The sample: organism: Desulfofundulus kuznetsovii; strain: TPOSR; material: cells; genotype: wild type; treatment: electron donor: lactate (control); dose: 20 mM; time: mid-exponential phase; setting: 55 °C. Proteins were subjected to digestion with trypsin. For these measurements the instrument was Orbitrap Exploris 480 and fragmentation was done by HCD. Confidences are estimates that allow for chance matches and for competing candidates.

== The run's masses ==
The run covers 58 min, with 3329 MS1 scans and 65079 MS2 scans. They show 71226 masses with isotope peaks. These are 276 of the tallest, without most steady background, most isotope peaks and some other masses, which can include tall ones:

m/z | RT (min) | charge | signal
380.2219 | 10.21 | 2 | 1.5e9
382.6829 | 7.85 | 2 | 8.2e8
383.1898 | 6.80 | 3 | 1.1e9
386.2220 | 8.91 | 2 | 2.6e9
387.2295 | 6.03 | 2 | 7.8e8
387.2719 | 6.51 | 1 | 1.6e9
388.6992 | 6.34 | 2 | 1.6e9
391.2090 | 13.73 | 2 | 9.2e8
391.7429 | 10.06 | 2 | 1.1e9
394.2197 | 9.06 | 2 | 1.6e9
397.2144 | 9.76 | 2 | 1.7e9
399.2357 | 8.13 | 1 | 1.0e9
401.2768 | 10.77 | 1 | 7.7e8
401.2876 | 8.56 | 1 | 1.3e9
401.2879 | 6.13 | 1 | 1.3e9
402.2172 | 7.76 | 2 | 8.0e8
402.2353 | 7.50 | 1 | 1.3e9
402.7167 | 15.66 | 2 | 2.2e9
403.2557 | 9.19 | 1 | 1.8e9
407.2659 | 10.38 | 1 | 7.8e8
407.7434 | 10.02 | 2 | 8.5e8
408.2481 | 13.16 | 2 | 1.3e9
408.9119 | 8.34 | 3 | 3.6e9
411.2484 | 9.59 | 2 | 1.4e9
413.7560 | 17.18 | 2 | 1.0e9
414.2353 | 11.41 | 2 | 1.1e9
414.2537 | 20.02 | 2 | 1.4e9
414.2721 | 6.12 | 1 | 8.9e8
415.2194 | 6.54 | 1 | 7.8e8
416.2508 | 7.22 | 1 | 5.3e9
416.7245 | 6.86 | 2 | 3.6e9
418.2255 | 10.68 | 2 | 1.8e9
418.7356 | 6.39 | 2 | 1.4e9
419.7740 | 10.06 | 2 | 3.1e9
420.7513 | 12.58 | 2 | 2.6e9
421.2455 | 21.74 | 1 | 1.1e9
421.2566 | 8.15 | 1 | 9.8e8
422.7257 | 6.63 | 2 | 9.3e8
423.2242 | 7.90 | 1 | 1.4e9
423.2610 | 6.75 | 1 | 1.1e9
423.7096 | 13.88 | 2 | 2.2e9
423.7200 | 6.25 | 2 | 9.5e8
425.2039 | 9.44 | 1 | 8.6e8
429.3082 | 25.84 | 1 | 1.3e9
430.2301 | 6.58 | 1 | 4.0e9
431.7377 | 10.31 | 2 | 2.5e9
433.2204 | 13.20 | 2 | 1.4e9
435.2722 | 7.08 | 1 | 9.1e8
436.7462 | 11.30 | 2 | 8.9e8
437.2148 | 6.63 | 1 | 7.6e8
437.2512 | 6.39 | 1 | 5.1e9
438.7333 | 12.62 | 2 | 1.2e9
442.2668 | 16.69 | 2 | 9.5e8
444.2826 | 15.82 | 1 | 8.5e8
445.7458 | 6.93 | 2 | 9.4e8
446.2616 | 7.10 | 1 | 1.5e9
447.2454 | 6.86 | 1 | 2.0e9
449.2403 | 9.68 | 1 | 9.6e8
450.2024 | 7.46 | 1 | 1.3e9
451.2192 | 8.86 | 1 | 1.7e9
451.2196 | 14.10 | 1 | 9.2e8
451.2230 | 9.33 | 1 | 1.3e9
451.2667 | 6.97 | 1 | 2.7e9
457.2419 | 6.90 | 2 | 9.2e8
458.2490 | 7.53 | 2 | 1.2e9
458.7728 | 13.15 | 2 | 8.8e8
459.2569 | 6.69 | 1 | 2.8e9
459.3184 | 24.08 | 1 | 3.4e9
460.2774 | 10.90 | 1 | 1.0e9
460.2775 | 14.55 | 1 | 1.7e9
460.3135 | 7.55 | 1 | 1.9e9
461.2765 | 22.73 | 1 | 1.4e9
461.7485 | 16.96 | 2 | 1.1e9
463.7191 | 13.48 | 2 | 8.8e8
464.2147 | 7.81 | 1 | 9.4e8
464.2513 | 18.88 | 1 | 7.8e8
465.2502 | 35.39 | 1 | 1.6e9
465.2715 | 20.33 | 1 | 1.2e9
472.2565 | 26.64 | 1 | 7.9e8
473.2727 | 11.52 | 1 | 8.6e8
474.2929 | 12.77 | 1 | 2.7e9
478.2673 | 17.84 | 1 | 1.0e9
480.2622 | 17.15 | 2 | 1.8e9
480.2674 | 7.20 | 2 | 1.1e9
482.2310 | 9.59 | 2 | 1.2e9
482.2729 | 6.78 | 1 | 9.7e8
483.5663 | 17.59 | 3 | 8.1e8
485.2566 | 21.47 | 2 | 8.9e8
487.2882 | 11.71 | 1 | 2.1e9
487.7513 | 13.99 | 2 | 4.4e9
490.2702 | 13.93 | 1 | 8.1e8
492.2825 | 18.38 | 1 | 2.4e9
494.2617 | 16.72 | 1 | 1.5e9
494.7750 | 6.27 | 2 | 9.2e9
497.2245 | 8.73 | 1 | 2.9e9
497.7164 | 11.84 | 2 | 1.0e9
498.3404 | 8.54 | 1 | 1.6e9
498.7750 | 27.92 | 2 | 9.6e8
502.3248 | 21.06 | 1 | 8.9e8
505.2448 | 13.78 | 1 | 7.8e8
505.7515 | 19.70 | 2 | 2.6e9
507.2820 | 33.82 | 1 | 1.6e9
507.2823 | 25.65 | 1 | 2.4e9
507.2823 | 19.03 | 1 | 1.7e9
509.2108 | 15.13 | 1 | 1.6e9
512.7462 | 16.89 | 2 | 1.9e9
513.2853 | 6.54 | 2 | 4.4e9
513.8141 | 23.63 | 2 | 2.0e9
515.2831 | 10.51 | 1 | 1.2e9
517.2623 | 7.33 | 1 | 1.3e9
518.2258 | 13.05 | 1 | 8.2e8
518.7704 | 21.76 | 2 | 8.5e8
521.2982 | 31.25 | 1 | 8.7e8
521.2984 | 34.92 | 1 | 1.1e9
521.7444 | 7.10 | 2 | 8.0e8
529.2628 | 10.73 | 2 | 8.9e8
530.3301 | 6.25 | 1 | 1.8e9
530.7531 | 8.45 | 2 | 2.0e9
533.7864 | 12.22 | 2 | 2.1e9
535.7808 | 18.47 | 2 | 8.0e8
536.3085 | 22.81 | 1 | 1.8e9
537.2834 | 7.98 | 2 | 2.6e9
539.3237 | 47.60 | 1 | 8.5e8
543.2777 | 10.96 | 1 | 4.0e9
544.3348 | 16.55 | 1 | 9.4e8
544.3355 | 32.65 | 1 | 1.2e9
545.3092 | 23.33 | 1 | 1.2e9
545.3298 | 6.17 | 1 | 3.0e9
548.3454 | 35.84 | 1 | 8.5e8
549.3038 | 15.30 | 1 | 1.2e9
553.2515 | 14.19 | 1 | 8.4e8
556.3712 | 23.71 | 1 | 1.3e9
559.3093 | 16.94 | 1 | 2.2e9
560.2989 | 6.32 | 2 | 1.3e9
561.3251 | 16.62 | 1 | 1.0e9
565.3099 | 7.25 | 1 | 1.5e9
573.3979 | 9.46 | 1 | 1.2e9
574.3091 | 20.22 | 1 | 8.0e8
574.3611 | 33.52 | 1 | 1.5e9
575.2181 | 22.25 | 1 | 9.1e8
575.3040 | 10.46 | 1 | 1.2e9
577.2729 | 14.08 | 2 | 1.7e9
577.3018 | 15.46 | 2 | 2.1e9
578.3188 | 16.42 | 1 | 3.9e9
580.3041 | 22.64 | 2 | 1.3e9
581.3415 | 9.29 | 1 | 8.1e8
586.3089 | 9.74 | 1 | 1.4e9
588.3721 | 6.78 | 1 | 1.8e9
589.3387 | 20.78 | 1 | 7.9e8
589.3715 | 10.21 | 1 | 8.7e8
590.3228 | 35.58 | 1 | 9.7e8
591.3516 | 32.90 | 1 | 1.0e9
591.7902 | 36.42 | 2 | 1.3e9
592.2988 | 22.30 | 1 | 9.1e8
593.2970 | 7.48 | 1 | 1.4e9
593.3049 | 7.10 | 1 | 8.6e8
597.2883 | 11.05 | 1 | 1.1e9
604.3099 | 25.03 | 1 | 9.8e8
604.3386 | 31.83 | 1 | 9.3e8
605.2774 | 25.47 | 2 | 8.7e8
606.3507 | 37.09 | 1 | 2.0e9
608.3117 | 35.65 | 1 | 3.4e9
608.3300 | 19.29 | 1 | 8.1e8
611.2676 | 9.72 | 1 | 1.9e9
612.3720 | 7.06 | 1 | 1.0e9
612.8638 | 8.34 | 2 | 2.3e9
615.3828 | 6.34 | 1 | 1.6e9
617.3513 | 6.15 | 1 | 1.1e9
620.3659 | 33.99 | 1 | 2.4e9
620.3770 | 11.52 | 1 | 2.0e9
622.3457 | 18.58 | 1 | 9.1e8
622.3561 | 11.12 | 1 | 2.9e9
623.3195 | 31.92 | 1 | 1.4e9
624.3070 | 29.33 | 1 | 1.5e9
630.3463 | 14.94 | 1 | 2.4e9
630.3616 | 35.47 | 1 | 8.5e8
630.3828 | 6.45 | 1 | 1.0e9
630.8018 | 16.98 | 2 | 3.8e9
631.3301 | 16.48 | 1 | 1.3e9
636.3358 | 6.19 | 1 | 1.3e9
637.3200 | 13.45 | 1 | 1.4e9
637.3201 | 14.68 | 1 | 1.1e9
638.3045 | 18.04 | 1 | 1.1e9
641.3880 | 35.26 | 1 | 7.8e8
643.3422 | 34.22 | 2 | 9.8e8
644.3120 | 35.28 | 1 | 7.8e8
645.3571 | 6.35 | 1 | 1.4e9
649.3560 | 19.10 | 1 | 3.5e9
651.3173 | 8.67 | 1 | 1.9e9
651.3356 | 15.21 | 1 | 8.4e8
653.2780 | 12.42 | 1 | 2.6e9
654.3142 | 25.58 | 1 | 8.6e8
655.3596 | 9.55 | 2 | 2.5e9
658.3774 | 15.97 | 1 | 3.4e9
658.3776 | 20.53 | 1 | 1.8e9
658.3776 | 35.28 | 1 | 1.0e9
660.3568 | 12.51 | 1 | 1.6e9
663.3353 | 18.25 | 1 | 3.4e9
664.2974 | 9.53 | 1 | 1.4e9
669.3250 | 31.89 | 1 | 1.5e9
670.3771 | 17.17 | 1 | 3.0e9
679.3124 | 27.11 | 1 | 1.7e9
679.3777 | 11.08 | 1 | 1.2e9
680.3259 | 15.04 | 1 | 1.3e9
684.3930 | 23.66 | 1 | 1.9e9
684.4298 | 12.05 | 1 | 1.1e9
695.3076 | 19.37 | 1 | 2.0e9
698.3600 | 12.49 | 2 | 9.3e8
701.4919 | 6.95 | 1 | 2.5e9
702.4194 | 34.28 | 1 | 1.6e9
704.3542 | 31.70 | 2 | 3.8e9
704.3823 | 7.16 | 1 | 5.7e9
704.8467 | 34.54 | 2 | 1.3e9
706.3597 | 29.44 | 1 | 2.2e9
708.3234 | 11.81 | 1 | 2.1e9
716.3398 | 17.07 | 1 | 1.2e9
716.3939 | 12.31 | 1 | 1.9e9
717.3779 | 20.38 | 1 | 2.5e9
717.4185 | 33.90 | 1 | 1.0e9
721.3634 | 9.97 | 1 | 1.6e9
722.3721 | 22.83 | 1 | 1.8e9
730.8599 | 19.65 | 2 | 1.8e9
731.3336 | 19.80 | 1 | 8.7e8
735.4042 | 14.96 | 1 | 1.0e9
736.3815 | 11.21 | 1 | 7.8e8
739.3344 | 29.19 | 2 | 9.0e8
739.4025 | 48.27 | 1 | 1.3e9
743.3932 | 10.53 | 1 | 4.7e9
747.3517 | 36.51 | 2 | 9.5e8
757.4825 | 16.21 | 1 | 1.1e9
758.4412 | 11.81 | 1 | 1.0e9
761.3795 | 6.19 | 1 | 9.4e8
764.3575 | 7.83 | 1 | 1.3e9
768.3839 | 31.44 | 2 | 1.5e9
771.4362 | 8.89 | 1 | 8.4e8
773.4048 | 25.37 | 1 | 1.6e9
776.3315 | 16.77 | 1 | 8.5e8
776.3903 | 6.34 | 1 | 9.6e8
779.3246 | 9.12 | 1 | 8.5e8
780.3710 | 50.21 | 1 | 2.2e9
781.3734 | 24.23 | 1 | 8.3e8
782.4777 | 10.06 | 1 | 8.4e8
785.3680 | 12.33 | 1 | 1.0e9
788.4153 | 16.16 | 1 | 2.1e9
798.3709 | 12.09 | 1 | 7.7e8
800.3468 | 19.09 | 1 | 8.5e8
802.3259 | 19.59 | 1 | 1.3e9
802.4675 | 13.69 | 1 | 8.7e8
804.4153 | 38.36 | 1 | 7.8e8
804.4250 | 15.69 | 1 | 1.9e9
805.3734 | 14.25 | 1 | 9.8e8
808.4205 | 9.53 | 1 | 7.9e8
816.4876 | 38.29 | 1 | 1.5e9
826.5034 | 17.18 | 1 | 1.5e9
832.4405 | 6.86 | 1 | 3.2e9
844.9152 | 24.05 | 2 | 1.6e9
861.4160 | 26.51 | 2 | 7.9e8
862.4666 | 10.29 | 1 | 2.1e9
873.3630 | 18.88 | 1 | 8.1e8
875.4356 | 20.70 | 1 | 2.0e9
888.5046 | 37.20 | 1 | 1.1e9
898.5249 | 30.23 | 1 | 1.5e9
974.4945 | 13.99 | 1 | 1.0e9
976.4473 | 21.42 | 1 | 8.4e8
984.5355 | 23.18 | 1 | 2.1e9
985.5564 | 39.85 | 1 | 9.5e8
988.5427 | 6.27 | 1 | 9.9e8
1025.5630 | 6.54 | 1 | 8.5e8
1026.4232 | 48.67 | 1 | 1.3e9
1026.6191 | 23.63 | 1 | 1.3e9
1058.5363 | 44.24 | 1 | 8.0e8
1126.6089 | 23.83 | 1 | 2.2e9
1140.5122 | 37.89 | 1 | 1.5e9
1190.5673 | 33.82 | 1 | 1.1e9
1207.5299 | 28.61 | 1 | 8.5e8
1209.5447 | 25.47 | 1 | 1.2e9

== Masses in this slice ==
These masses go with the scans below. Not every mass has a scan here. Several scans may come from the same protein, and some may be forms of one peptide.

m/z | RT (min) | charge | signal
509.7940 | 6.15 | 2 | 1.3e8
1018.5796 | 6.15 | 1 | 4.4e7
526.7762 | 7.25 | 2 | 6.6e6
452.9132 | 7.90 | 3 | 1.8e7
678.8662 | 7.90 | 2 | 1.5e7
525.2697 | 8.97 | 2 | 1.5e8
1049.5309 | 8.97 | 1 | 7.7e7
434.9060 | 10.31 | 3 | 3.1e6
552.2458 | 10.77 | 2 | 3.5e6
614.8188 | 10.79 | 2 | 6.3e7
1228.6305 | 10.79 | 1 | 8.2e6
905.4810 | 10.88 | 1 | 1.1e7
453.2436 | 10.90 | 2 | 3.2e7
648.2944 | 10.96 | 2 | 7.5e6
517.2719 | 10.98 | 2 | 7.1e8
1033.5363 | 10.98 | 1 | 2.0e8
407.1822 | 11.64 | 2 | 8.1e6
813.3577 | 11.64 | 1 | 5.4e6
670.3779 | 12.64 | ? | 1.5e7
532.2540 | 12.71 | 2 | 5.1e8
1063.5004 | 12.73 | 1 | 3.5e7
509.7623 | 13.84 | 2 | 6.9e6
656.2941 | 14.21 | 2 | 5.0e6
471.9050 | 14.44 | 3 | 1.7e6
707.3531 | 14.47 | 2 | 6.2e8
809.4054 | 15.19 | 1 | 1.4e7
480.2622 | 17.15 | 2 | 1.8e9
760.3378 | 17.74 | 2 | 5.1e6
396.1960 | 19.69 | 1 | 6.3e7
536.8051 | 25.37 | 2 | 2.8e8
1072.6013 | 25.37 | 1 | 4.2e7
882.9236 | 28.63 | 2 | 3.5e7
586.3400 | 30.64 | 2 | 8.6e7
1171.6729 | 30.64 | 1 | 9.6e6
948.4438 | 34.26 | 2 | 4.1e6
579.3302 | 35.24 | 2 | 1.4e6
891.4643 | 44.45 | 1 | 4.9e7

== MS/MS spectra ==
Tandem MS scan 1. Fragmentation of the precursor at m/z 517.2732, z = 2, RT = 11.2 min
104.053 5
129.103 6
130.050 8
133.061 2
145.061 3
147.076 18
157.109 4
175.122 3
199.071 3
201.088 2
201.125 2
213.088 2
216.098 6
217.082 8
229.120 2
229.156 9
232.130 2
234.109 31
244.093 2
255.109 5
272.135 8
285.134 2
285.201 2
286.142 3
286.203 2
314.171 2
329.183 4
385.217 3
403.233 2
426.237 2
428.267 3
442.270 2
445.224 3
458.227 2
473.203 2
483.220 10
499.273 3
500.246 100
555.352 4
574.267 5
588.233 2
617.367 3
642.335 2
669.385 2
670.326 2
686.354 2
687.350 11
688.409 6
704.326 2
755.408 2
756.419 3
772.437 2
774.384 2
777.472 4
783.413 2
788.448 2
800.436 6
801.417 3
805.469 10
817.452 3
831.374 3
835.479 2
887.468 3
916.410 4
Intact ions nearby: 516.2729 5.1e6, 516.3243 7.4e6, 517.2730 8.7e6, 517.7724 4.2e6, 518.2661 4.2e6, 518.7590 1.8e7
Assignment: MNKAELISQ
Conf.: 99%
Source protein: DNA-binding protein HU-beta (SAMN02745219_01013, A0A1M6DV52, Desulfofundulus thermosubterraneus)
Fragment annotation: {"y1": 147.076, "y2": 234.109, "y7": 788.448, "b4": 445.224, "b5": 574.267, "b6": 687.350, "b7": 800.436, "b8": 887.468, "y1-NH3": 130.050, "y2-H2O": 216.098, "y2-NH3": 217.082, "y3-H2O": 329.183, "y4-H2O": 442.270, "b6-NH3": 670.326, "b7-NH3": 783.413, "a7": 772.437, "internal AEL": 314.171, "immonium M": 104.053}

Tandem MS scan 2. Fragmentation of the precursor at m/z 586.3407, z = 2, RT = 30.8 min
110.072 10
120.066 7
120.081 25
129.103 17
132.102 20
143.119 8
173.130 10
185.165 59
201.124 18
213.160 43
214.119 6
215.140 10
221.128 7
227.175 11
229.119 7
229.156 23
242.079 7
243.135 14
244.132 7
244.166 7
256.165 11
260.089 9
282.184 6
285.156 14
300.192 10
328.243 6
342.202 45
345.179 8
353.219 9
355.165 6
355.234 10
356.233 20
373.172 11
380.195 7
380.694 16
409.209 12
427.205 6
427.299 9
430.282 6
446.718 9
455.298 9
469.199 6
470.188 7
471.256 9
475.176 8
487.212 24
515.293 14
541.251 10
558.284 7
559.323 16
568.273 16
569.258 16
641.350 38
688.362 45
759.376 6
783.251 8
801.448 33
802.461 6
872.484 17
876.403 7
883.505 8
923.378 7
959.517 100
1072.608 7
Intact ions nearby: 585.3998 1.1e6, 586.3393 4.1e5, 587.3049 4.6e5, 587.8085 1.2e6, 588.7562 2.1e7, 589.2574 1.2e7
Assignment: VLSAIEEALAR
Conf.: 99%
Source protein: DNA-binding protein HU-beta (SAMN02745219_01013, A0A1M6DV52, Desulfofundulus thermosubterraneus)
Fragment annotation: {"y4": 430.282, "y5": 559.323, "y6": 688.362, "y7": 801.448, "y8": 872.484, "y9": 959.517, "y10": 1072.608, "b2": 213.160, "b3": 300.192, "y9-H2O++": 471.256, "b3-H2O": 282.184, "b4-H2O": 353.219, "a2": 185.165, "internal ALA": 256.165}

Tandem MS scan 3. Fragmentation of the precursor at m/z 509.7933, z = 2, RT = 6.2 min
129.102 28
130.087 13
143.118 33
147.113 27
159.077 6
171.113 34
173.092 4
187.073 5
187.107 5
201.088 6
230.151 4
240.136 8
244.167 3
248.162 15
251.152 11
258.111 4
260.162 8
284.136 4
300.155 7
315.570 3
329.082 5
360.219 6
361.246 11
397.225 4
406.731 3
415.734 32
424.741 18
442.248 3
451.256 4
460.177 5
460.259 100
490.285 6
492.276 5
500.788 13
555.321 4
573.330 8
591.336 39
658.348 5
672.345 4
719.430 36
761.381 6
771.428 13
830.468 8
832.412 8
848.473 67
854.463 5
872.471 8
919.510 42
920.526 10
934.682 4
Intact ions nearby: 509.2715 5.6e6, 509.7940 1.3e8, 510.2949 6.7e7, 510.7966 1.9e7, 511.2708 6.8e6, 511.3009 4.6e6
Assignment: VAEKTELTK
Conf.: 99%
Source protein: DNA-binding protein HU-beta (SAMN02745219_01013, A0A1M6DV52, Desulfofundulus thermosubterraneus)
Fragment annotation: {"y1": 147.113, "y2": 248.162, "y3": 361.246, "y4": 490.285, "y5": 591.336, "y6": 719.430, "y6++": 360.219, "y7": 848.473, "y7++": 424.741, "y8": 919.510, "y8++": 460.259, "b2": 171.113, "b3": 300.155, "b7": 771.428, "b8": 872.471, "y1-H2O": 129.102, "y1-NH3": 130.087, "y2-H2O": 230.151, "y5-H2O": 573.330, "y7-H2O": 830.468, "y7-H2O++": 415.734, "y8-H2O++": 451.256, "b8-H2O": 854.463, "a2": 143.118, "prec-H2O++": 500.788, "internal AE-CO": 173.092, "internal AE": 201.088}

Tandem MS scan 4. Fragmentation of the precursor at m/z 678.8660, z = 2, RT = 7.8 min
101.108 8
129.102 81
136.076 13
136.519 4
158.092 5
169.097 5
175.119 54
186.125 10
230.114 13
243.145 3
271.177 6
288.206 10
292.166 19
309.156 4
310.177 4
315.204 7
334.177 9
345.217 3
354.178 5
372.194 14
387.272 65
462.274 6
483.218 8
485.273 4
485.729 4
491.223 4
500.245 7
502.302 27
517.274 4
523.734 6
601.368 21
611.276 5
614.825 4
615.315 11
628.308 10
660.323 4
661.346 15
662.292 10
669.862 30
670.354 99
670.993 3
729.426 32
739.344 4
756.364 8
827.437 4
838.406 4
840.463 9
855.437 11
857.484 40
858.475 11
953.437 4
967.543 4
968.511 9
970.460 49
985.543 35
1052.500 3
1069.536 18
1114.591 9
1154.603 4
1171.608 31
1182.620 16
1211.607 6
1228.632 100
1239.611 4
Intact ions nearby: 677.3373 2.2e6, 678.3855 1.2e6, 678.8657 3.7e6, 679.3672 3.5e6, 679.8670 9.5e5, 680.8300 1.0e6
Assignment: KGGEQQQVDVIR
Conf.: 99%
Source protein: Peptide/nickel transport system substrate-binding protein (SAMN02745218_00165, A0A1M4SMB4, Desulfofundulus australicus)
Fragment annotation: {"y1": 175.119, "y2": 288.206, "y3": 387.272, "y4": 502.302, "y5": 601.368, "y6": 729.426, "y7": 857.484, "y8": 985.543, "y9": 1114.591, "y10": 1171.608, "y11": 1228.632, "y11++": 614.825, "b2": 186.125, "b3": 243.145, "b4": 372.194, "b5": 500.245, "b6": 628.308, "b7": 756.364, "b8": 855.437, "b9": 970.460, "b9++": 485.729, "b10": 1069.536, "b11": 1182.620, "y1-NH3": 158.092, "y2-NH3": 271.177, "y4-NH3": 485.273, "y7-NH3": 840.463, "y8-H2O": 967.543, "y8-NH3": 968.511, "y10-NH3": 1154.603, "y11-NH3": 1211.607, "b2-NH3": 169.097, "b4-H2O": 354.178, "b5-NH3": 483.218, "b6-NH3": 611.276, "b7-NH3": 739.344, "b8-NH3": 838.406, "b9-NH3": 953.437, "b10-NH3": 1052.500, "a1": 101.108, "a8": 827.437, "prec-H2O++": 669.862, "prec-NH3++": 670.354}

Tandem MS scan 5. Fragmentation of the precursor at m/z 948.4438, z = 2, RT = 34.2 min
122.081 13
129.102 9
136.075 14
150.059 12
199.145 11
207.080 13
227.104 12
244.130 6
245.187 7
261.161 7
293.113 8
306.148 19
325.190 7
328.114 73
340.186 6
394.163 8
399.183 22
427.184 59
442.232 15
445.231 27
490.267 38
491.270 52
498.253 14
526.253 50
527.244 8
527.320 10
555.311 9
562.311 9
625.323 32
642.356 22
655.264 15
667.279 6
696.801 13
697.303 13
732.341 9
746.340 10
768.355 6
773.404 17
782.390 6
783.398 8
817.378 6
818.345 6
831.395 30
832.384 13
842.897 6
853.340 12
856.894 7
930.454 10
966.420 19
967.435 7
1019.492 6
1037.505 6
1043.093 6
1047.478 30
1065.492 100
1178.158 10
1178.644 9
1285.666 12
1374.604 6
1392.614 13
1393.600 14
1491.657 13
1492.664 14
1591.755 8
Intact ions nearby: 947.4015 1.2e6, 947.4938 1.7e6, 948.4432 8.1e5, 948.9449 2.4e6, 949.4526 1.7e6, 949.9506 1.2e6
Assignment: EYMDKGELVPDDVVVGM
Conf.: 99%
Source protein: Adenylate kinase (adk, A0A1M6DJV5, Desulfofundulus thermosubterraneus)
Fragment annotation: {"y1": 150.059, "y2": 207.080, "y3": 306.148, "y8": 831.395, "y9": 930.454, "b2": 293.113, "b5": 667.279, "b7": 853.340, "b8": 966.420, "b9": 1065.492, "b12": 1392.614, "b12++": 696.801, "b13": 1491.657, "b13++": 746.340, "b9-H2O": 1047.478, "b12-H2O": 1374.604, "a9": 1037.505, "internal PDD": 328.114, "internal VPDD": 427.184, "internal PDDVV": 526.253, "internal PDDVVV": 625.323, "immonium Y": 136.075, "b12++ isotope": 697.303, "b13 isotope": 1492.664}

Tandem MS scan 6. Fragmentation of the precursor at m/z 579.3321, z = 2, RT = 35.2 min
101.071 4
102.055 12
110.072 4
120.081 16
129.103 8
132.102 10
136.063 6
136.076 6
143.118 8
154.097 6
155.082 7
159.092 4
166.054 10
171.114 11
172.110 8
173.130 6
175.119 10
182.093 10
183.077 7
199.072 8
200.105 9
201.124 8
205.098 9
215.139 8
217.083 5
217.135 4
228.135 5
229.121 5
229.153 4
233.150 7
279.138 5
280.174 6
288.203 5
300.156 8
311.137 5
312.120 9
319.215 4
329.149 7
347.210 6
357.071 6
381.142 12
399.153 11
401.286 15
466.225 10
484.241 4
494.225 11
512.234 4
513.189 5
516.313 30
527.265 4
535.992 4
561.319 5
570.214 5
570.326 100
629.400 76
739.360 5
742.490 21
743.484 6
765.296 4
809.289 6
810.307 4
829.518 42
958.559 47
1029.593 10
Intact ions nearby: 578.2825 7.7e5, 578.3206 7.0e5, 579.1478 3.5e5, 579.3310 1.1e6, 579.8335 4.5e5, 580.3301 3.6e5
Assignment: QAESILDIIR
Conf.: 99%
Source protein: tRNA modification GTPase MnmE (mnmE, A0A1M5C1U0, Desulfofundulus australicus)
Fragment annotation: {"y1": 175.119, "y2": 288.203, "y3": 401.286, "y4": 516.313, "y5": 629.400, "y6": 742.490, "y7": 829.518, "y8": 958.559, "y9": 1029.593, "b2": 200.105, "b3": 329.149, "b2-H2O": 182.093, "b2-NH3": 183.077, "b3-H2O": 311.137, "b3-NH3": 312.120, "b4-NH3": 399.153, "b5-NH3": 512.234, "b7-H2O": 739.360, "a1": 101.071, "a2": 172.110, "prec-H2O++": 570.326, "internal SI-CO": 173.130, "internal ES-H2O": 199.072, "internal SI": 201.124, "internal ES": 217.083, "internal LD": 229.121, "immonium E": 102.055}

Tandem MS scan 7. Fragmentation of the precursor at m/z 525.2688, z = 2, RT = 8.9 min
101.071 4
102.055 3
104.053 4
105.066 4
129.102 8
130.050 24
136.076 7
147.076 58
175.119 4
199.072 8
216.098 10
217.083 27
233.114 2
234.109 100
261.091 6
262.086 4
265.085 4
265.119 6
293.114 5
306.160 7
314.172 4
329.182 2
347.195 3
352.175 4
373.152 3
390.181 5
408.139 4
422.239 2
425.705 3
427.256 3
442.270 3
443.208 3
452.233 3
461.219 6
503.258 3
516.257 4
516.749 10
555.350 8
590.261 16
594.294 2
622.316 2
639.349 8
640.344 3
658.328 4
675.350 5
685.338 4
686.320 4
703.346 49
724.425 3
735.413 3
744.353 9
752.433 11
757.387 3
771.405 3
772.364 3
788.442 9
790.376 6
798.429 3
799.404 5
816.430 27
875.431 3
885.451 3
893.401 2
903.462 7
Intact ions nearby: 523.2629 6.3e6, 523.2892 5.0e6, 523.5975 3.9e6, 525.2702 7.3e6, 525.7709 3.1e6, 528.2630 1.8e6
Relative to scan 1, this peptide measures about 15.99 Da heavier. Recurring here: that scan's y1 and y2. Moved by the same mass: scan 1's b4 to 461.219, b5 to 590.261, b6 to 703.346, b7 to 816.430, b8 to 903.462.
Assignment: M(ox)NKAELISQ
Conf.: 99%
Source protein: DNA-binding protein HU-beta (SAMN02745219_01013, A0A1M6DV52, Desulfofundulus thermosubterraneus)
Fragment annotation: {"y1": 147.076, "y2": 234.109, "y3": 347.195, "b2": 262.086, "b3": 390.181, "b4": 461.219, "b5": 590.261, "b6": 703.346, "b6++": 352.175, "b7": 816.430, "b8": 903.462, "b8++": 452.233, "y1-NH3": 130.050, "y2-H2O": 216.098, "y2-NH3": 217.083, "y3-H2O": 329.182, "y4-H2O": 442.270, "b3-NH3": 373.152, "b4-H2O": 443.208, "b6-CH4SO": 639.349, "b6-H2O": 685.338, "b6-NH3": 686.320, "b7-CH4SO": 752.433, "b7-NH3": 799.404, "b8-H2O": 885.451, "a6": 675.350, "internal AEL": 314.172, "internal AELI": 427.256, "immonium Q": 101.071, "immonium E": 102.055, "immonium M": 104.053}

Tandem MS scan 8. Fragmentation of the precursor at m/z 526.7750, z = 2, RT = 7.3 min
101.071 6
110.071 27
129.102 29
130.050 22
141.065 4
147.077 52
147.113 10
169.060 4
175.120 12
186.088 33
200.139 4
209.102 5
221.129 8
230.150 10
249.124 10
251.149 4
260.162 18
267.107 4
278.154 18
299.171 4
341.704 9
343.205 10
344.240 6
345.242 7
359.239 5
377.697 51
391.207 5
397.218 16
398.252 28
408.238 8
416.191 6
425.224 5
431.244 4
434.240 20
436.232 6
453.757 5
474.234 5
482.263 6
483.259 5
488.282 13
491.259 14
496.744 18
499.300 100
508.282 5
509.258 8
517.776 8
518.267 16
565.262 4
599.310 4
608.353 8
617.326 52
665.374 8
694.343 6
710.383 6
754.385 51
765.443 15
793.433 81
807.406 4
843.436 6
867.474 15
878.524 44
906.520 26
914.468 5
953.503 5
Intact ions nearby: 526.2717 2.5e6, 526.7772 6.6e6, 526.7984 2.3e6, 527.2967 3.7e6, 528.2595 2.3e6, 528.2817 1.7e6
Assignment: ANLHEEIAR
Conf.: 90%
Source protein: 3-methyl-2-oxobutanoate hydroxymethyltransferase (panB, A0A1M4WL42, Desulfofundulus australicus)
Fragment annotation: {"y1": 175.120, "y3": 359.239, "y4": 488.282, "y5": 617.326, "y6": 754.385, "y6++": 377.697, "y7": 867.474, "y7++": 434.240, "y8++": 491.259, "b2": 186.088, "b3": 299.171, "b4": 436.232, "b7": 807.406, "y5-H2O": 599.310, "y8-H2O++": 482.263, "b2-NH3": 169.060, "a4": 408.238, "prec-H2O++": 517.776, "prec-NH3++": 518.267, "immonium H": 110.071}

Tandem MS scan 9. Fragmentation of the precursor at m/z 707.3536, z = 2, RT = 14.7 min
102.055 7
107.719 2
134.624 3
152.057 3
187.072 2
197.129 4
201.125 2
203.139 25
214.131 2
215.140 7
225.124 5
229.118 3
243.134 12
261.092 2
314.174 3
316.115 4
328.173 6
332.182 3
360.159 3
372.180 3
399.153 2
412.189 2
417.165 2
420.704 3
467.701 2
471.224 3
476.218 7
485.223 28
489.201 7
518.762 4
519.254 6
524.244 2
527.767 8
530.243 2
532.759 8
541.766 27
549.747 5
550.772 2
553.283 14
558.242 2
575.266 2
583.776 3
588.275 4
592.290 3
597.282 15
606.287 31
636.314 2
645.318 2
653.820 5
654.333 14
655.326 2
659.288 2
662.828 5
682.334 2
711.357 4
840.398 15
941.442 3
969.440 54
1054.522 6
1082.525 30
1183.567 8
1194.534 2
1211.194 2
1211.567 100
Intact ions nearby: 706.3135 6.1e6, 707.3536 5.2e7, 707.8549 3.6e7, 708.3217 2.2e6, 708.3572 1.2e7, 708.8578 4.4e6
Assignment: GRNPQTGEEIEIA
Conf.: 99%
Source protein: DNA-binding protein HU-beta (SAMN02745219_01013, A0A1M6DV52, Desulfofundulus thermosubterraneus)
Fragment annotation: {"y2": 203.139, "y3": 332.182, "b2": 214.131, "b3": 328.173, "b5": 553.283, "b6": 654.333, "b7": 711.357, "b8": 840.398, "b8++": 420.704, "b9": 969.440, "b9++": 485.223, "b10": 1082.525, "b10++": 541.766, "b11": 1211.567, "b11++": 606.287, "b12++": 662.828, "y3-H2O": 314.174, "b8-NH3++": 412.189, "b9-H2O++": 476.218, "b10-H2O++": 532.759, "b11-NH3": 1194.534, "b11-H2O++": 597.282, "b12-H2O++": 653.820, "a9": 941.442, "a11": 1183.567, "internal GE": 187.072, "internal EI-CO": 215.140, "internal EI-H2O": 225.124, "internal EI": 243.134, "internal GEE": 316.115, "internal EEI": 372.180, "internal TGEE": 417.165, "immonium E": 102.055}

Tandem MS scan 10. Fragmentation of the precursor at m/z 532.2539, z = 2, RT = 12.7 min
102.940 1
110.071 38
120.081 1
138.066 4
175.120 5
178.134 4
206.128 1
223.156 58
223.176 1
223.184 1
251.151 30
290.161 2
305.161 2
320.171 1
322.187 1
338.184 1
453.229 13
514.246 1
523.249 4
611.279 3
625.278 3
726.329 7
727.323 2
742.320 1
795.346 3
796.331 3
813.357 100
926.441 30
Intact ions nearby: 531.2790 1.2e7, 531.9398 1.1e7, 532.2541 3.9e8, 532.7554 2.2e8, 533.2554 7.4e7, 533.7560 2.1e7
Assignment: HISTGDMFR
Conf.: 99%
Source protein: a variant or close relative of Adenylate kinase (adk, A0A1M6DJV5, Desulfofundulus thermosubterraneus)
Fragment annotation: {"y1": 175.120, "y2": 322.187, "y3": 453.229, "y5": 625.278, "y6": 726.329, "y7": 813.357, "y8": 926.441, "b2": 251.151, "b3": 338.184, "b6": 611.279, "b7": 742.320, "y2-NH3": 305.161, "y7-H2O": 795.346, "y7-NH3": 796.331, "b3-H2O": 320.171, "a2": 223.156, "prec-H2O++": 523.249, "immonium H": 110.071, "immonium F": 120.081}

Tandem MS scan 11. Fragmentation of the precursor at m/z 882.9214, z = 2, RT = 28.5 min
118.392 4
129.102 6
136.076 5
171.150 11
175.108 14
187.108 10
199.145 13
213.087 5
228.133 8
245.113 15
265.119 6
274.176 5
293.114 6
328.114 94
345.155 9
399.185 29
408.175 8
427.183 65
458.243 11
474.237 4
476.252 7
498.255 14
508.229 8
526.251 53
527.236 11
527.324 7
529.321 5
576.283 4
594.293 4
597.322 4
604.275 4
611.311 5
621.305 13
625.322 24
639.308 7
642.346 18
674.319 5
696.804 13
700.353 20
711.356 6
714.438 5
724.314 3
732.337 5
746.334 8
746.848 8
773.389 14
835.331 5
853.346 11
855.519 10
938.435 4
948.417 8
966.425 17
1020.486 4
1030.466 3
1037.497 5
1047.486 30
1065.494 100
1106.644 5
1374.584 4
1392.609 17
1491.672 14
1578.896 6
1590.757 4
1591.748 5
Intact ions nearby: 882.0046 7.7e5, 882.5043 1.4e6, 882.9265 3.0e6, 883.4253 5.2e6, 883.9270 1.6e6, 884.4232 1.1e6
Relative to scan 5, the neutral mass is about 131.04 Da lighter. Shared peaks include scan 5's b2, b7, b8, b9, b12, b12++, b13 and b13++. Shifted by that mass: scan 5's y3 to 175.108 (y2 here), y8 to 700.353 (y7 here).
Assignment: EYMDKGELVPDDVVVG
Conf.: 90%
Source protein: Adenylate kinase (adk, A0A1M6DJV5, Desulfofundulus thermosubterraneus)
Fragment annotation: {"y2": 175.108, "y3": 274.176, "y7": 700.353, "b2": 293.114, "b7": 853.346, "b8": 966.425, "b9": 1065.494, "b12": 1392.609, "b12++": 696.804, "b13": 1491.672, "b13++": 746.334, "b14": 1590.757, "b7-H2O": 835.331, "b8-H2O": 948.417, "b9-H2O": 1047.486, "b12-H2O": 1374.584, "a2": 265.119, "a8": 938.435, "a9": 1037.497, "internal PDD": 328.114, "internal VPDD": 427.183, "internal PDDVV": 526.251, "internal PDDVVV": 625.322, "immonium Y": 136.076, "b14 isotope": 1591.748}

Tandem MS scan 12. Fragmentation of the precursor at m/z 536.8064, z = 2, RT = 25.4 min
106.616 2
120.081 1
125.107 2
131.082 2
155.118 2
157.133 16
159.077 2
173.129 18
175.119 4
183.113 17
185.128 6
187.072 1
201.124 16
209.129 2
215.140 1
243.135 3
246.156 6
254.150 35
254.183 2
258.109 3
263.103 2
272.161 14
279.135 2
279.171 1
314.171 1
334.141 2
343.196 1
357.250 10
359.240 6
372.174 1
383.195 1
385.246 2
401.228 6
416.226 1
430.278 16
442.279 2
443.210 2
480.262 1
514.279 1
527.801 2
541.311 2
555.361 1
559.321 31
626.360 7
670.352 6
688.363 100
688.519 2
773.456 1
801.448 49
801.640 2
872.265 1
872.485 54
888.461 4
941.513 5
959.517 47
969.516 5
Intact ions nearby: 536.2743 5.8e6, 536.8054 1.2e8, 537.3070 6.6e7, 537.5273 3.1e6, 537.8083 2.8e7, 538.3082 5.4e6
Against scan 2, the neutral mass is about 99.07 Da lighter. Shared peaks include scan 2's y4, y5, y6, y7, y8 and y9. Moved by the same mass: that scan's b3 to 201.124 (b2 here).
Assignment: LSAIEEALAR
Conf.: 99%
Source protein: DNA-binding protein HU-beta (SAMN02745219_01013, A0A1M6DV52, Desulfofundulus thermosubterraneus)
Fragment annotation: {"y1": 175.119, "y2": 246.156, "y3": 359.240, "y4": 430.278, "y5": 559.321, "y6": 688.363, "y7": 801.448, "y7++": 401.228, "y8": 872.485, "y9": 959.517, "y9++": 480.262, "b2": 201.124, "b3": 272.161, "b4": 385.246, "y5-H2O": 541.311, "y6-H2O": 670.352, "y9-H2O": 941.513, "b2-H2O": 183.113, "b3-H2O": 254.150, "a2": 173.129, "a4": 357.250, "prec-H2O++": 527.801, "internal SA-CO": 131.082, "internal AI-CO": 157.133, "internal SA": 159.077, "internal AI": 185.128, "internal IE-CO": 215.140, "internal IE": 243.135, "internal AIE": 314.171}

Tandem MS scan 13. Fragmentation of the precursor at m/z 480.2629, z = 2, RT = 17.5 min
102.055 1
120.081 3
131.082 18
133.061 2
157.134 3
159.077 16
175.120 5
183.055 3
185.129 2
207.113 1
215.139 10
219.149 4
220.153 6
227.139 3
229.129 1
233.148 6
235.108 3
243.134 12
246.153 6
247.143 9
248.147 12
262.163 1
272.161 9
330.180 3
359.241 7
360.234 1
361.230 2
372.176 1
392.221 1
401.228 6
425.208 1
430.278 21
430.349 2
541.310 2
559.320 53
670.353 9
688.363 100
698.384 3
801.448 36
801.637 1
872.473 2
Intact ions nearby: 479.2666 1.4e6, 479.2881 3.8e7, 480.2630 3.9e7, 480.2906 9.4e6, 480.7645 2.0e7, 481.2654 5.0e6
Compared with scan 12, this peptide measures about 113.09 Da lighter. Shared peaks include that scan's y1, y3, y4, y5, y6, y7 and y7++. Shifted by that mass: scan 12's b3 to 159.077 (b2 here), b4 to 272.161 (b3 here).
Assignment: SAIEEALAR
Conf.: 99%
Source protein: DNA-binding protein HU-beta (SAMN02745219_01013, A0A1M6DV52, Desulfofundulus thermosubterraneus)
Fragment annotation: {"y1": 175.120, "y3": 359.241, "y4": 430.278, "y5": 559.320, "y6": 688.363, "y7": 801.448, "y7++": 401.228, "b2": 159.077, "b3": 272.161, "y2-NH3": 229.129, "y5-H2O": 541.310, "y6-H2O": 670.353, "y7-H2O++": 392.221, "a2": 131.082, "internal AI-CO": 157.134, "internal AI": 185.129, "internal IE-CO": 215.139, "internal IE": 243.134, "internal IEE": 372.176, "immonium E": 102.055}

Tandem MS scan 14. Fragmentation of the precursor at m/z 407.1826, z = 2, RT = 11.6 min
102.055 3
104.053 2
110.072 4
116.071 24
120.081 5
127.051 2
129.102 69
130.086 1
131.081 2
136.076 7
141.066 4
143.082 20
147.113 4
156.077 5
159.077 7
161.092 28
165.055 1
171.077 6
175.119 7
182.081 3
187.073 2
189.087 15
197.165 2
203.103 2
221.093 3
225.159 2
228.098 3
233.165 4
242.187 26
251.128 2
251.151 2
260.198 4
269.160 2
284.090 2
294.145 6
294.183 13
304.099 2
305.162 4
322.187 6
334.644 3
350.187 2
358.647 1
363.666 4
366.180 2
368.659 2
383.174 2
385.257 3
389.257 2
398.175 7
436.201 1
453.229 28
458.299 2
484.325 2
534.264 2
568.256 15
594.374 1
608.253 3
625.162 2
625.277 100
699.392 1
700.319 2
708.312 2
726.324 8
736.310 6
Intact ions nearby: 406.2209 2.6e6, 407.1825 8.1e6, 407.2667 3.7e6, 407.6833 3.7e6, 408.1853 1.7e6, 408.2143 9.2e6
Against scan 10, this peptide measures about 250.14 Da lighter. Shared peaks include scan 10's y1, y2, y3, y5 and y6.
Assignment: STGDMFR
Conf.: 99%
Source protein: Adenylate kinase (adk, A0A1M6DJV5, Desulfofundulus thermosubterraneus)
Fragment annotation: {"y1": 175.119, "y2": 322.187, "y3": 453.229, "y4": 568.256, "y5": 625.277, "y6": 726.324, "y6++": 363.666, "b2": 189.087, "y2-NH3": 305.162, "y3-NH3": 436.201, "y5-NH3": 608.253, "y6-H2O": 708.312, "b2-H2O": 171.077, "b3-H2O": 228.098, "a2": 161.092, "prec-H2O++": 398.175, "internal TG-CO": 131.081, "internal TG-H2O": 141.066, "internal TG": 159.077, "internal GDM": 304.099, "immonium M": 104.053, "immonium F": 120.081}

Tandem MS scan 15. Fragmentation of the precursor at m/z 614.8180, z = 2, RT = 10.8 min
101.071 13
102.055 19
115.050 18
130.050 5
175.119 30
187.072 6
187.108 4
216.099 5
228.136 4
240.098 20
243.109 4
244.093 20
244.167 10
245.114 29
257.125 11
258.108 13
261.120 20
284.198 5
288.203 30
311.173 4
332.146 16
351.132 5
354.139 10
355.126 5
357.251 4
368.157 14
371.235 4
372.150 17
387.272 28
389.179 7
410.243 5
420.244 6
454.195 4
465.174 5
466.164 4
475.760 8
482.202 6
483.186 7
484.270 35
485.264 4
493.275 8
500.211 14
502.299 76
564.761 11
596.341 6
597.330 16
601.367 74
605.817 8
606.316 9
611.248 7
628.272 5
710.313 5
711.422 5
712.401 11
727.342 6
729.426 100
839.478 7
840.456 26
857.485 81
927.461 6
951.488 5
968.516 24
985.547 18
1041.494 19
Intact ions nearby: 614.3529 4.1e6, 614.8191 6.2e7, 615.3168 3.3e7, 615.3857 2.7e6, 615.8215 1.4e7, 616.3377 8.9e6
Against scan 4, this peptide measures about 128.10 Da lighter. Shared peaks include scan 4's y1, y2, y3, y4, y5, y6, y7 and y8. Moved by the same mass: scan 4's b3 to 115.050 (b2 here), b4 to 244.093 (b3 here), b5 to 372.150 (b4 here), b6 to 500.211 (b5 here), b7 to 628.272 (b6 here).
Assignment: GGEQQQVDVIR
Conf.: 99%
Source protein: Peptide/nickel transport system substrate-binding protein (SAMN02745218_00165, A0A1M4SMB4, Desulfofundulus australicus)
Fragment annotation: {"y1": 175.119, "y2": 288.203, "y3": 387.272, "y4": 502.299, "y5": 601.367, "y6": 729.426, "y7": 857.485, "y8": 985.547, "y8++": 493.275, "b2": 115.050, "b3": 244.093, "b4": 372.150, "b5": 500.211, "b6": 628.272, "b7": 727.342, "y6-H2O": 711.422, "y6-NH3": 712.401, "y7-H2O": 839.478, "y7-NH3": 840.456, "y7-H2O++": 420.244, "y8-NH3": 968.516, "y8-H2O++": 484.270, "b4-H2O": 354.139, "b4-NH3": 355.126, "b5-H2O": 482.202, "b5-NH3": 483.186, "b6-NH3": 611.248, "b7-NH3": 710.313, "a3": 216.099, "prec-H2O++": 605.817, "internal GE": 187.072, "internal QV": 228.136, "internal EQ-H2O": 240.098, "internal QQ": 257.125, "internal EQ": 258.108, "immonium Q": 101.071, "immonium E": 102.055, "prec-H2O++ isotope": 606.316}

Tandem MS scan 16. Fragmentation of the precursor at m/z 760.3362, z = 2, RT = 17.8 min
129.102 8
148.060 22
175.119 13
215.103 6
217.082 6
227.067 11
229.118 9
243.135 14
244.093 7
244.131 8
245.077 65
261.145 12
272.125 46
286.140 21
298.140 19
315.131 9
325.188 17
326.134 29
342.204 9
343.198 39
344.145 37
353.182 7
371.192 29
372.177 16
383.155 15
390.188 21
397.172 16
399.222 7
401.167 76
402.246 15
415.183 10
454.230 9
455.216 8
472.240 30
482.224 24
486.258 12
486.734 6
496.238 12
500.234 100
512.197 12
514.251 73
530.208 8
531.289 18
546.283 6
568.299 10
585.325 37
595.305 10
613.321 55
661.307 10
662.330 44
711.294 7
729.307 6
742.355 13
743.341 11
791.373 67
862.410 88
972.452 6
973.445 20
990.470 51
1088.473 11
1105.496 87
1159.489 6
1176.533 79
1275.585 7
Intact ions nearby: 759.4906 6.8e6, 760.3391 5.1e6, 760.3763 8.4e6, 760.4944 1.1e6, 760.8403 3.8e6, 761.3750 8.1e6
Assignment: EDVADQAEMENIR
Conf.: 90%
Source protein: Chemotaxis protein MotB (SAMN02745219_02753, A0A1M6K0Y9, Desulfofundulus thermosubterraneus)
Fragment annotation: {"y1": 175.119, "y3": 402.246, "y4": 531.289, "y5": 662.330, "y6": 791.373, "y7": 862.410, "y8": 990.470, "y9": 1105.496, "y10": 1176.533, "b2": 245.077, "b3": 344.145, "b4": 415.183, "b5": 530.208, "b7": 729.307, "y8-H2O": 972.452, "y8-NH3": 973.445, "y8-H2O++": 486.734, "y9-NH3": 1088.473, "b2-H2O": 227.067, "b3-H2O": 326.134, "b4-H2O": 397.172, "b5-H2O": 512.197, "b7-H2O": 711.294, "a2": 217.082, "internal DV": 215.103, "internal DQ": 244.093, "internal DVA": 286.140, "internal ADQ": 315.131, "internal DVAD": 401.167}

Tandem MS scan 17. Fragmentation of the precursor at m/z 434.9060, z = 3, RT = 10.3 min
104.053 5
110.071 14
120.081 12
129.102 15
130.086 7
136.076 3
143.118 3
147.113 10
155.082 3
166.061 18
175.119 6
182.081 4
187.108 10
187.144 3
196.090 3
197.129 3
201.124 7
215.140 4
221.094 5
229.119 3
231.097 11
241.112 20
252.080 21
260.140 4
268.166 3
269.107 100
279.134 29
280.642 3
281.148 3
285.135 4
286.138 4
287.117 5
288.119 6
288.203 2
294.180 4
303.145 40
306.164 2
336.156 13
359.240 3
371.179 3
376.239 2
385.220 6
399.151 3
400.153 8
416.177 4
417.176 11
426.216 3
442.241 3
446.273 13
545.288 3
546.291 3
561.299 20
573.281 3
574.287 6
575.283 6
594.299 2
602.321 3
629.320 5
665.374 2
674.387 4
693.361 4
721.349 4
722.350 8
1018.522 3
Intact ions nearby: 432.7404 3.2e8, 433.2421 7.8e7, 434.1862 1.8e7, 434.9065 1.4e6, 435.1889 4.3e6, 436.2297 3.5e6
Assignment: VGKNETLDSALR
Conf.: 99%
Source protein: Small ribosomal subunit protein bS21 (rpsU, A0A1M6AAJ8, Desulfofundulus thermosubterraneus)
Fragment annotation: {"y1": 175.119, "y2": 288.203, "y3": 359.240, "y4": 446.273, "y5": 561.299, "y6": 674.387, "y9": 1018.522, "y11++": 602.321, "b6": 629.320, "b3-NH3": 268.166, "b6-H2O++": 306.164, "a2": 129.102}

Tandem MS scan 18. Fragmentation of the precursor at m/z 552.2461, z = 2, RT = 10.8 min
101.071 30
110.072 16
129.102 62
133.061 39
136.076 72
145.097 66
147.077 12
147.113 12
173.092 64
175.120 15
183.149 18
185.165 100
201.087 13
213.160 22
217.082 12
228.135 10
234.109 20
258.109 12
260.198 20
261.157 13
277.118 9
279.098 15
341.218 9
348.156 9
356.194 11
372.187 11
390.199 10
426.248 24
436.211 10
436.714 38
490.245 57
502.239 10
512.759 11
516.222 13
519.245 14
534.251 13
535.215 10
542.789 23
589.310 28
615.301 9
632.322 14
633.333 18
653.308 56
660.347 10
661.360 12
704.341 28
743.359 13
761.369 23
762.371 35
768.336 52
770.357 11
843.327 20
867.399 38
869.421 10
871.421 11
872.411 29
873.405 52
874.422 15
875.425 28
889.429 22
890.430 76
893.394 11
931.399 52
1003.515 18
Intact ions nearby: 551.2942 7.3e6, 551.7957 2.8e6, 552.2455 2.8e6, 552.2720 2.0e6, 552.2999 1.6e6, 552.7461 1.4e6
Assignment: TAYDYPM(ox)AR
Conf.: 95%
Not ruled out: TAYDYP(ox)MAR 5%
Source protein: 3-methyl-2-oxobutanoate hydroxymethyltransferase (panB, A0A1M4WL42, Desulfofundulus australicus)
Fragment annotation (first sequence): {"y1": 175.120, "y4": 490.245, "y5": 653.308, "y6": 768.336, "y7": 931.399, "b2": 173.092, "y4-CH4SO": 426.248, "y5-CH4SO": 589.310, "y6-CH4SO": 704.341, "y7-CH4SO": 867.399, "a2": 145.097, "immonium Y": 136.076}

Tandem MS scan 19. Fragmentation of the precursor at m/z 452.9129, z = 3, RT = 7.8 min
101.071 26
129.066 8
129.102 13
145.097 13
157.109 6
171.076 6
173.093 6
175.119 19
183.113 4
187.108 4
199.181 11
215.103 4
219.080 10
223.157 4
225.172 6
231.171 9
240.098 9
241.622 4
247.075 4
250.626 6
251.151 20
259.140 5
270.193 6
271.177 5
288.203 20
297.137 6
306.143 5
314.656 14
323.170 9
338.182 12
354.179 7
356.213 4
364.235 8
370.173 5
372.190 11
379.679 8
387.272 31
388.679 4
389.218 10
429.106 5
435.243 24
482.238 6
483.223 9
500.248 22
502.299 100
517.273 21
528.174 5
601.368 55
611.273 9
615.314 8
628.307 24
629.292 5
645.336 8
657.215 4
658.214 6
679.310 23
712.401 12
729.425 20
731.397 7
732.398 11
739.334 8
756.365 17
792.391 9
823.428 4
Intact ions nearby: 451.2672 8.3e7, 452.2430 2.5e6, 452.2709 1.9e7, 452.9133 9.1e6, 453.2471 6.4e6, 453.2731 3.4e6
Same neutral mass as scan 4, at another charge and at about the same time. The peaks in common include that scan's b6, b7, y1, y2, y3, y4, y5 and y6.
Assignment: KGGEQQQVDVIR
Conf.: 99%
Source protein: Peptide/nickel transport system substrate-binding protein (SAMN02745218_00165, A0A1M4SMB4, Desulfofundulus australicus)
Fragment annotation: {"y1": 175.119, "y2": 288.203, "y3": 387.272, "y4": 502.299, "y5": 601.368, "y6": 729.425, "b4": 372.190, "b5": 500.248, "b5++": 250.626, "b6": 628.307, "b6++": 314.656, "b7": 756.365, "y1-H2O": 157.109, "y2-H2O": 270.193, "y2-NH3": 271.177, "y6-NH3": 712.401, "y6-H2O++": 356.213, "b4-H2O": 354.179, "b5-H2O": 482.238, "b5-NH3": 483.223, "b5-H2O++": 241.622, "b6-NH3++": 306.143, "b7-NH3": 739.334, "b7-NH3++": 370.173, "internal VD-CO": 187.108, "internal VD": 215.103, "immonium Q": 101.071}

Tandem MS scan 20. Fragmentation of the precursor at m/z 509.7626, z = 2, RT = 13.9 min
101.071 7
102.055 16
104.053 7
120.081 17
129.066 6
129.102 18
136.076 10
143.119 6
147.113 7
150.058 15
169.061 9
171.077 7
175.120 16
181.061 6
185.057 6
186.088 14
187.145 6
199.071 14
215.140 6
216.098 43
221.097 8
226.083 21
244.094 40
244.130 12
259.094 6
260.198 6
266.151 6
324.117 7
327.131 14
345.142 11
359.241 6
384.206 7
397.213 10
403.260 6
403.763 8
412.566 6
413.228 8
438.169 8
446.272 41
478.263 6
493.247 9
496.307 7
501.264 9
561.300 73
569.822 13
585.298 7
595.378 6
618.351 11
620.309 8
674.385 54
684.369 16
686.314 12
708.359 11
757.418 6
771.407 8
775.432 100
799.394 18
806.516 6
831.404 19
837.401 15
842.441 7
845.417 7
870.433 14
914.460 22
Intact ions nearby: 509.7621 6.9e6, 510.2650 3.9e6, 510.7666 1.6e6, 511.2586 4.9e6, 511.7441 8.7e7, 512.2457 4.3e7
Compared with scan 17, the neutral mass is about 284.19 Da lighter. Recurring here: scan 17's y1, y3, y4, y5 and y6. Moved by the same mass: scan 17's b6 to 345.142 (b3 here).
Assignment: NETLDSALR
Conf.: 98%
Source protein: Small ribosomal subunit protein bS21 (rpsU, A0A1M6AAJ8, Desulfofundulus thermosubterraneus)
Fragment annotation: {"y1": 175.120, "y3": 359.241, "y4": 446.272, "y5": 561.300, "y6": 674.385, "y7": 775.432, "b2": 244.094, "b3": 345.142, "y7-H2O": 757.418, "b2-H2O": 226.083, "b3-H2O": 327.131, "a2": 216.098, "internal TL-CO": 187.145, "internal TL": 215.140, "immonium E": 102.055}

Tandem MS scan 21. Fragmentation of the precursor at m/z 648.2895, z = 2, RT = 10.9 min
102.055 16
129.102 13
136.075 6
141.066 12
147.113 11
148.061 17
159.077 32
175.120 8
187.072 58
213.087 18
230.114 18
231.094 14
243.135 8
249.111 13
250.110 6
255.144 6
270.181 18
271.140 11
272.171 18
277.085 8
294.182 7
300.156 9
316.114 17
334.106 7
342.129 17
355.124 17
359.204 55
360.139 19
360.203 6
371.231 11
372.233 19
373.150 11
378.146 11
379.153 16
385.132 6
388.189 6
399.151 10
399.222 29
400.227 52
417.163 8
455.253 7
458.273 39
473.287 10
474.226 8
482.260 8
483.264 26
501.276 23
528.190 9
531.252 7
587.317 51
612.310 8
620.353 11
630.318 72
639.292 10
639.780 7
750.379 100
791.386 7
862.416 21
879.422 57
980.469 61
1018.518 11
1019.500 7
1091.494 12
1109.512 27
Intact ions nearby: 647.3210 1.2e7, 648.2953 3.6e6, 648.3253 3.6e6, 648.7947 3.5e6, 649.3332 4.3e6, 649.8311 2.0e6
Assignment: GEETEYEVSPR
Conf.: 90%
Source protein: S-layer homology domain-containing protein (SAMN02745219_02941, A0A1M6KQ64, Desulfofundulus thermosubterraneus)
Fragment annotation: {"y1": 175.120, "y2": 272.171, "y3": 359.204, "y4": 458.273, "y5": 587.317, "y6": 750.379, "y7": 879.422, "y8": 980.469, "y9": 1109.512, "b2": 187.072, "b3": 316.114, "b4": 417.163, "y2-NH3": 255.144, "y9-H2O": 1091.494, "b4-H2O": 399.151, "b5-H2O": 528.190, "a2": 159.077, "prec-H2O++": 639.292, "prec-NH3++": 639.780, "internal EET-H2O": 342.129, "internal EET": 360.139, "immonium E": 102.055, "immonium Y": 136.075}

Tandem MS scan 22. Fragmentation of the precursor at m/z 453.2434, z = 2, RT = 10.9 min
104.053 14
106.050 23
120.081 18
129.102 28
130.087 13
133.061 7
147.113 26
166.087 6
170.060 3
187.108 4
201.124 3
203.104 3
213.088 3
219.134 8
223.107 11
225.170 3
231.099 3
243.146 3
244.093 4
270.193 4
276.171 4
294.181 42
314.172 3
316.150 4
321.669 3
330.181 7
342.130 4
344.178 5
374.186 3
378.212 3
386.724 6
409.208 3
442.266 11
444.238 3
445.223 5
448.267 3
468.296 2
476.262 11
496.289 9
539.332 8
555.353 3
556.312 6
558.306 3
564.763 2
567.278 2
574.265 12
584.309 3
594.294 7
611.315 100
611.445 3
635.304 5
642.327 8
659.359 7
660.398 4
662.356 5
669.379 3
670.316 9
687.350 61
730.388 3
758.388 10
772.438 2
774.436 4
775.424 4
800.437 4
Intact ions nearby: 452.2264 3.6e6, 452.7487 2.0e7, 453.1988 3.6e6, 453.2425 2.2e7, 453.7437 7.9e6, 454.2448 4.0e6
Against scan 1, the neutral mass is about 128.06 Da lighter. Recurring here: scan 1's b4, b5, b6 and b7. Shifted by that mass: scan 1's y2 to 106.050 (y1 here), y7 to 660.398 (y6 here).
Assignment: MNKAELIS
Conf.: 99%
Source protein: DNA-binding protein HU-beta (SAMN02745219_01013, A0A1M6DV52, Desulfofundulus thermosubterraneus)
Fragment annotation: {"y1": 106.050, "y2": 219.134, "y6": 660.398, "y7": 774.436, "b3": 374.186, "b4": 445.223, "b5": 574.265, "b6": 687.350, "b6++": 344.178, "b7": 800.437, "y2-H2O": 201.124, "a6": 659.359, "a7": 772.438, "prec-H2O++": 444.238, "internal AEL": 314.172, "internal KAEL": 442.266, "immonium M": 104.053}

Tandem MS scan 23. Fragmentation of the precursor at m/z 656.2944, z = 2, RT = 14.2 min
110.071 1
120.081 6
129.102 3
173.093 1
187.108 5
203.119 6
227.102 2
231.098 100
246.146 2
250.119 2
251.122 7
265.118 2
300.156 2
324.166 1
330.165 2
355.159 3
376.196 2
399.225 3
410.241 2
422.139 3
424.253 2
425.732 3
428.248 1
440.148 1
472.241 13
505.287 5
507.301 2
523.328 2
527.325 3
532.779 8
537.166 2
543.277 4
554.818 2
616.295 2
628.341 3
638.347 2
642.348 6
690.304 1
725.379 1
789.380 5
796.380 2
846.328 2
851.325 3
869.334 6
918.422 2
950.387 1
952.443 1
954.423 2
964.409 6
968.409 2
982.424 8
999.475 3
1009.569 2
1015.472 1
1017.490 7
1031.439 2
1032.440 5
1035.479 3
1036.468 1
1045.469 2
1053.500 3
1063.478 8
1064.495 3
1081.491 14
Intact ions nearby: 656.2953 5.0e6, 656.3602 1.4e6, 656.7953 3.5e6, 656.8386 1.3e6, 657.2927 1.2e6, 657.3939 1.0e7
Assignment: EYM(ox)DKGELVPD
Conf.: 65%
Source protein: Adenylate kinase (adk, A0A1M6DJV5, Desulfofundulus thermosubterraneus), if the peptide is right
Fragment annotation: {"y2": 231.098, "y3": 330.165, "b3": 440.148, "b7": 869.334, "b8": 982.424, "b9": 1081.491, "b3-H2O": 422.139, "b4-H2O": 537.166, "b7-H2O": 851.325, "b8-CH4SO": 918.422, "b8-H2O": 964.409, "b9-CH4SO": 1017.490, "b9-H2O": 1063.478, "a2": 265.118, "a8": 954.423, "internal GEL": 300.156, "internal GELV": 399.225, "internal KGEL": 428.248}

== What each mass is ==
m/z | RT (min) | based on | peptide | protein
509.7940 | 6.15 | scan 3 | VAEKTELTK | DNA-binding protein HU-beta (A0A1M6DV52)
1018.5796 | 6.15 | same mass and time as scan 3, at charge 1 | VAEKTELTK | DNA-binding protein HU-beta (A0A1M6DV52)
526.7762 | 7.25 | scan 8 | ANLHEEIAR | panB
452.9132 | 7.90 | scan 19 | KGGEQQQVDVIR | Peptide/nickel transport system substrate-binding protein (A0A1M4SMB4)
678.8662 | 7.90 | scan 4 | KGGEQQQVDVIR | Peptide/nickel transport system substrate-binding protein (A0A1M4SMB4)
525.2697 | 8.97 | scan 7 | M(ox)NKAELISQ | DNA-binding protein HU-beta (A0A1M6DV52)
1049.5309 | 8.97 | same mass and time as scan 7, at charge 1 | M(ox)NKAELISQ | DNA-binding protein HU-beta (A0A1M6DV52)
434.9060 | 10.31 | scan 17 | VGKNETLDSALR | rpsU
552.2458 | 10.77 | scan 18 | TAYDYPM(ox)AR (site uncertain) | panB
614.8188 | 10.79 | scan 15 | GGEQQQVDVIR | Peptide/nickel transport system substrate-binding protein (A0A1M4SMB4)
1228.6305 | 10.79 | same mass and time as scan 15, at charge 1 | GGEQQQVDVIR | Peptide/nickel transport system substrate-binding protein (A0A1M4SMB4)
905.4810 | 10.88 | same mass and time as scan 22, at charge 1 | MNKAELIS | DNA-binding protein HU-beta (A0A1M6DV52)
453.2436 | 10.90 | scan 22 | MNKAELIS | DNA-binding protein HU-beta (A0A1M6DV52)
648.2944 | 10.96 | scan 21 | GEETEYEVSPR | S-layer homology domain-containing protein (A0A1M6KQ64)
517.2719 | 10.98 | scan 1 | MNKAELISQ | DNA-binding protein HU-beta (A0A1M6DV52)
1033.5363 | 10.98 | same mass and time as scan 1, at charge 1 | MNKAELISQ | DNA-binding protein HU-beta (A0A1M6DV52)
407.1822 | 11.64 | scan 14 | STGDMFR | adk
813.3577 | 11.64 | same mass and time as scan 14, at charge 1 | STGDMFR | adk
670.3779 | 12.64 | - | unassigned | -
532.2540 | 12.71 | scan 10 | HISTGDMFR | a variant or close relative of adk
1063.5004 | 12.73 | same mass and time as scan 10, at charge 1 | HISTGDMFR | a variant or close relative of adk
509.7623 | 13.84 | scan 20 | NETLDSALR | rpsU
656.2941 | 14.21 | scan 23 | EYM(ox)DKGELVPD (uncertain) | adk, if the peptide is right
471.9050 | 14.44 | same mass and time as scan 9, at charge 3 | GRNPQTGEEIEIA | DNA-binding protein HU-beta (A0A1M6DV52)
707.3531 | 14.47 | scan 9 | GRNPQTGEEIEIA | DNA-binding protein HU-beta (A0A1M6DV52)
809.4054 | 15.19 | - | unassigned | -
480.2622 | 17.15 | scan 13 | SAIEEALAR | DNA-binding protein HU-beta (A0A1M6DV52)
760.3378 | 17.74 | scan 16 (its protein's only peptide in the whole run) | EDVADQAEMENIR | Chemotaxis protein MotB (A0A1M6K0Y9) (rests on one peptide)
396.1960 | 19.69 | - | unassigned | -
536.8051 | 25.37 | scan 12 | LSAIEEALAR | DNA-binding protein HU-beta (A0A1M6DV52)
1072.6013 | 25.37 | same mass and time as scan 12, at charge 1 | LSAIEEALAR | DNA-binding protein HU-beta (A0A1M6DV52)
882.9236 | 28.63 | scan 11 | EYMDKGELVPDDVVVG | adk
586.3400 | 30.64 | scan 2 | VLSAIEEALAR | DNA-binding protein HU-beta (A0A1M6DV52)
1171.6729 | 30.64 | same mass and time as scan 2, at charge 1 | VLSAIEEALAR | DNA-binding protein HU-beta (A0A1M6DV52)
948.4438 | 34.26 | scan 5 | EYMDKGELVPDDVVVGM | adk
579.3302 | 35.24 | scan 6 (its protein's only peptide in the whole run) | QAESILDIIR | mnmE (rests on one peptide)
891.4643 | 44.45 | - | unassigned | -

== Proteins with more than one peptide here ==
- Scans 1, 2, 3, 7, 9, 12, 13 and 22: 7 peptides of DNA-binding protein HU-beta (SAMN02745219_01013, A0A1M6DV52, Desulfofundulus thermosubterraneus). These scans cover residues 1-18, 28-38 and 60-72 of its 92 residues.
- Scans 4, 15 and 19: 2 peptides of Peptide/nickel transport system substrate-binding protein (SAMN02745218_00165, A0A1M4SMB4, Desulfofundulus australicus). These scans cover residues 38-49 of its 96 residues.
- Scans 5, 10, 11 and 14: 4 peptides of Adenylate kinase (adk, A0A1M6DJV5, Desulfofundulus thermosubterraneus) or of its close relatives. Scan 23 may belong here too.
- Scans 8 and 18: 2 peptides of 3-methyl-2-oxobutanoate hydroxymethyltransferase (panB, A0A1M4WL42, Desulfofundulus australicus). These scans cover residues 25-33 and 238-246 of its 278 residues.
- Scans 17 and 20: 2 peptides of Small ribosomal subunit protein bS21 (rpsU, A0A1M6AAJ8, Desulfofundulus thermosubterraneus). These scans cover residues 28-39 of its 80 residues.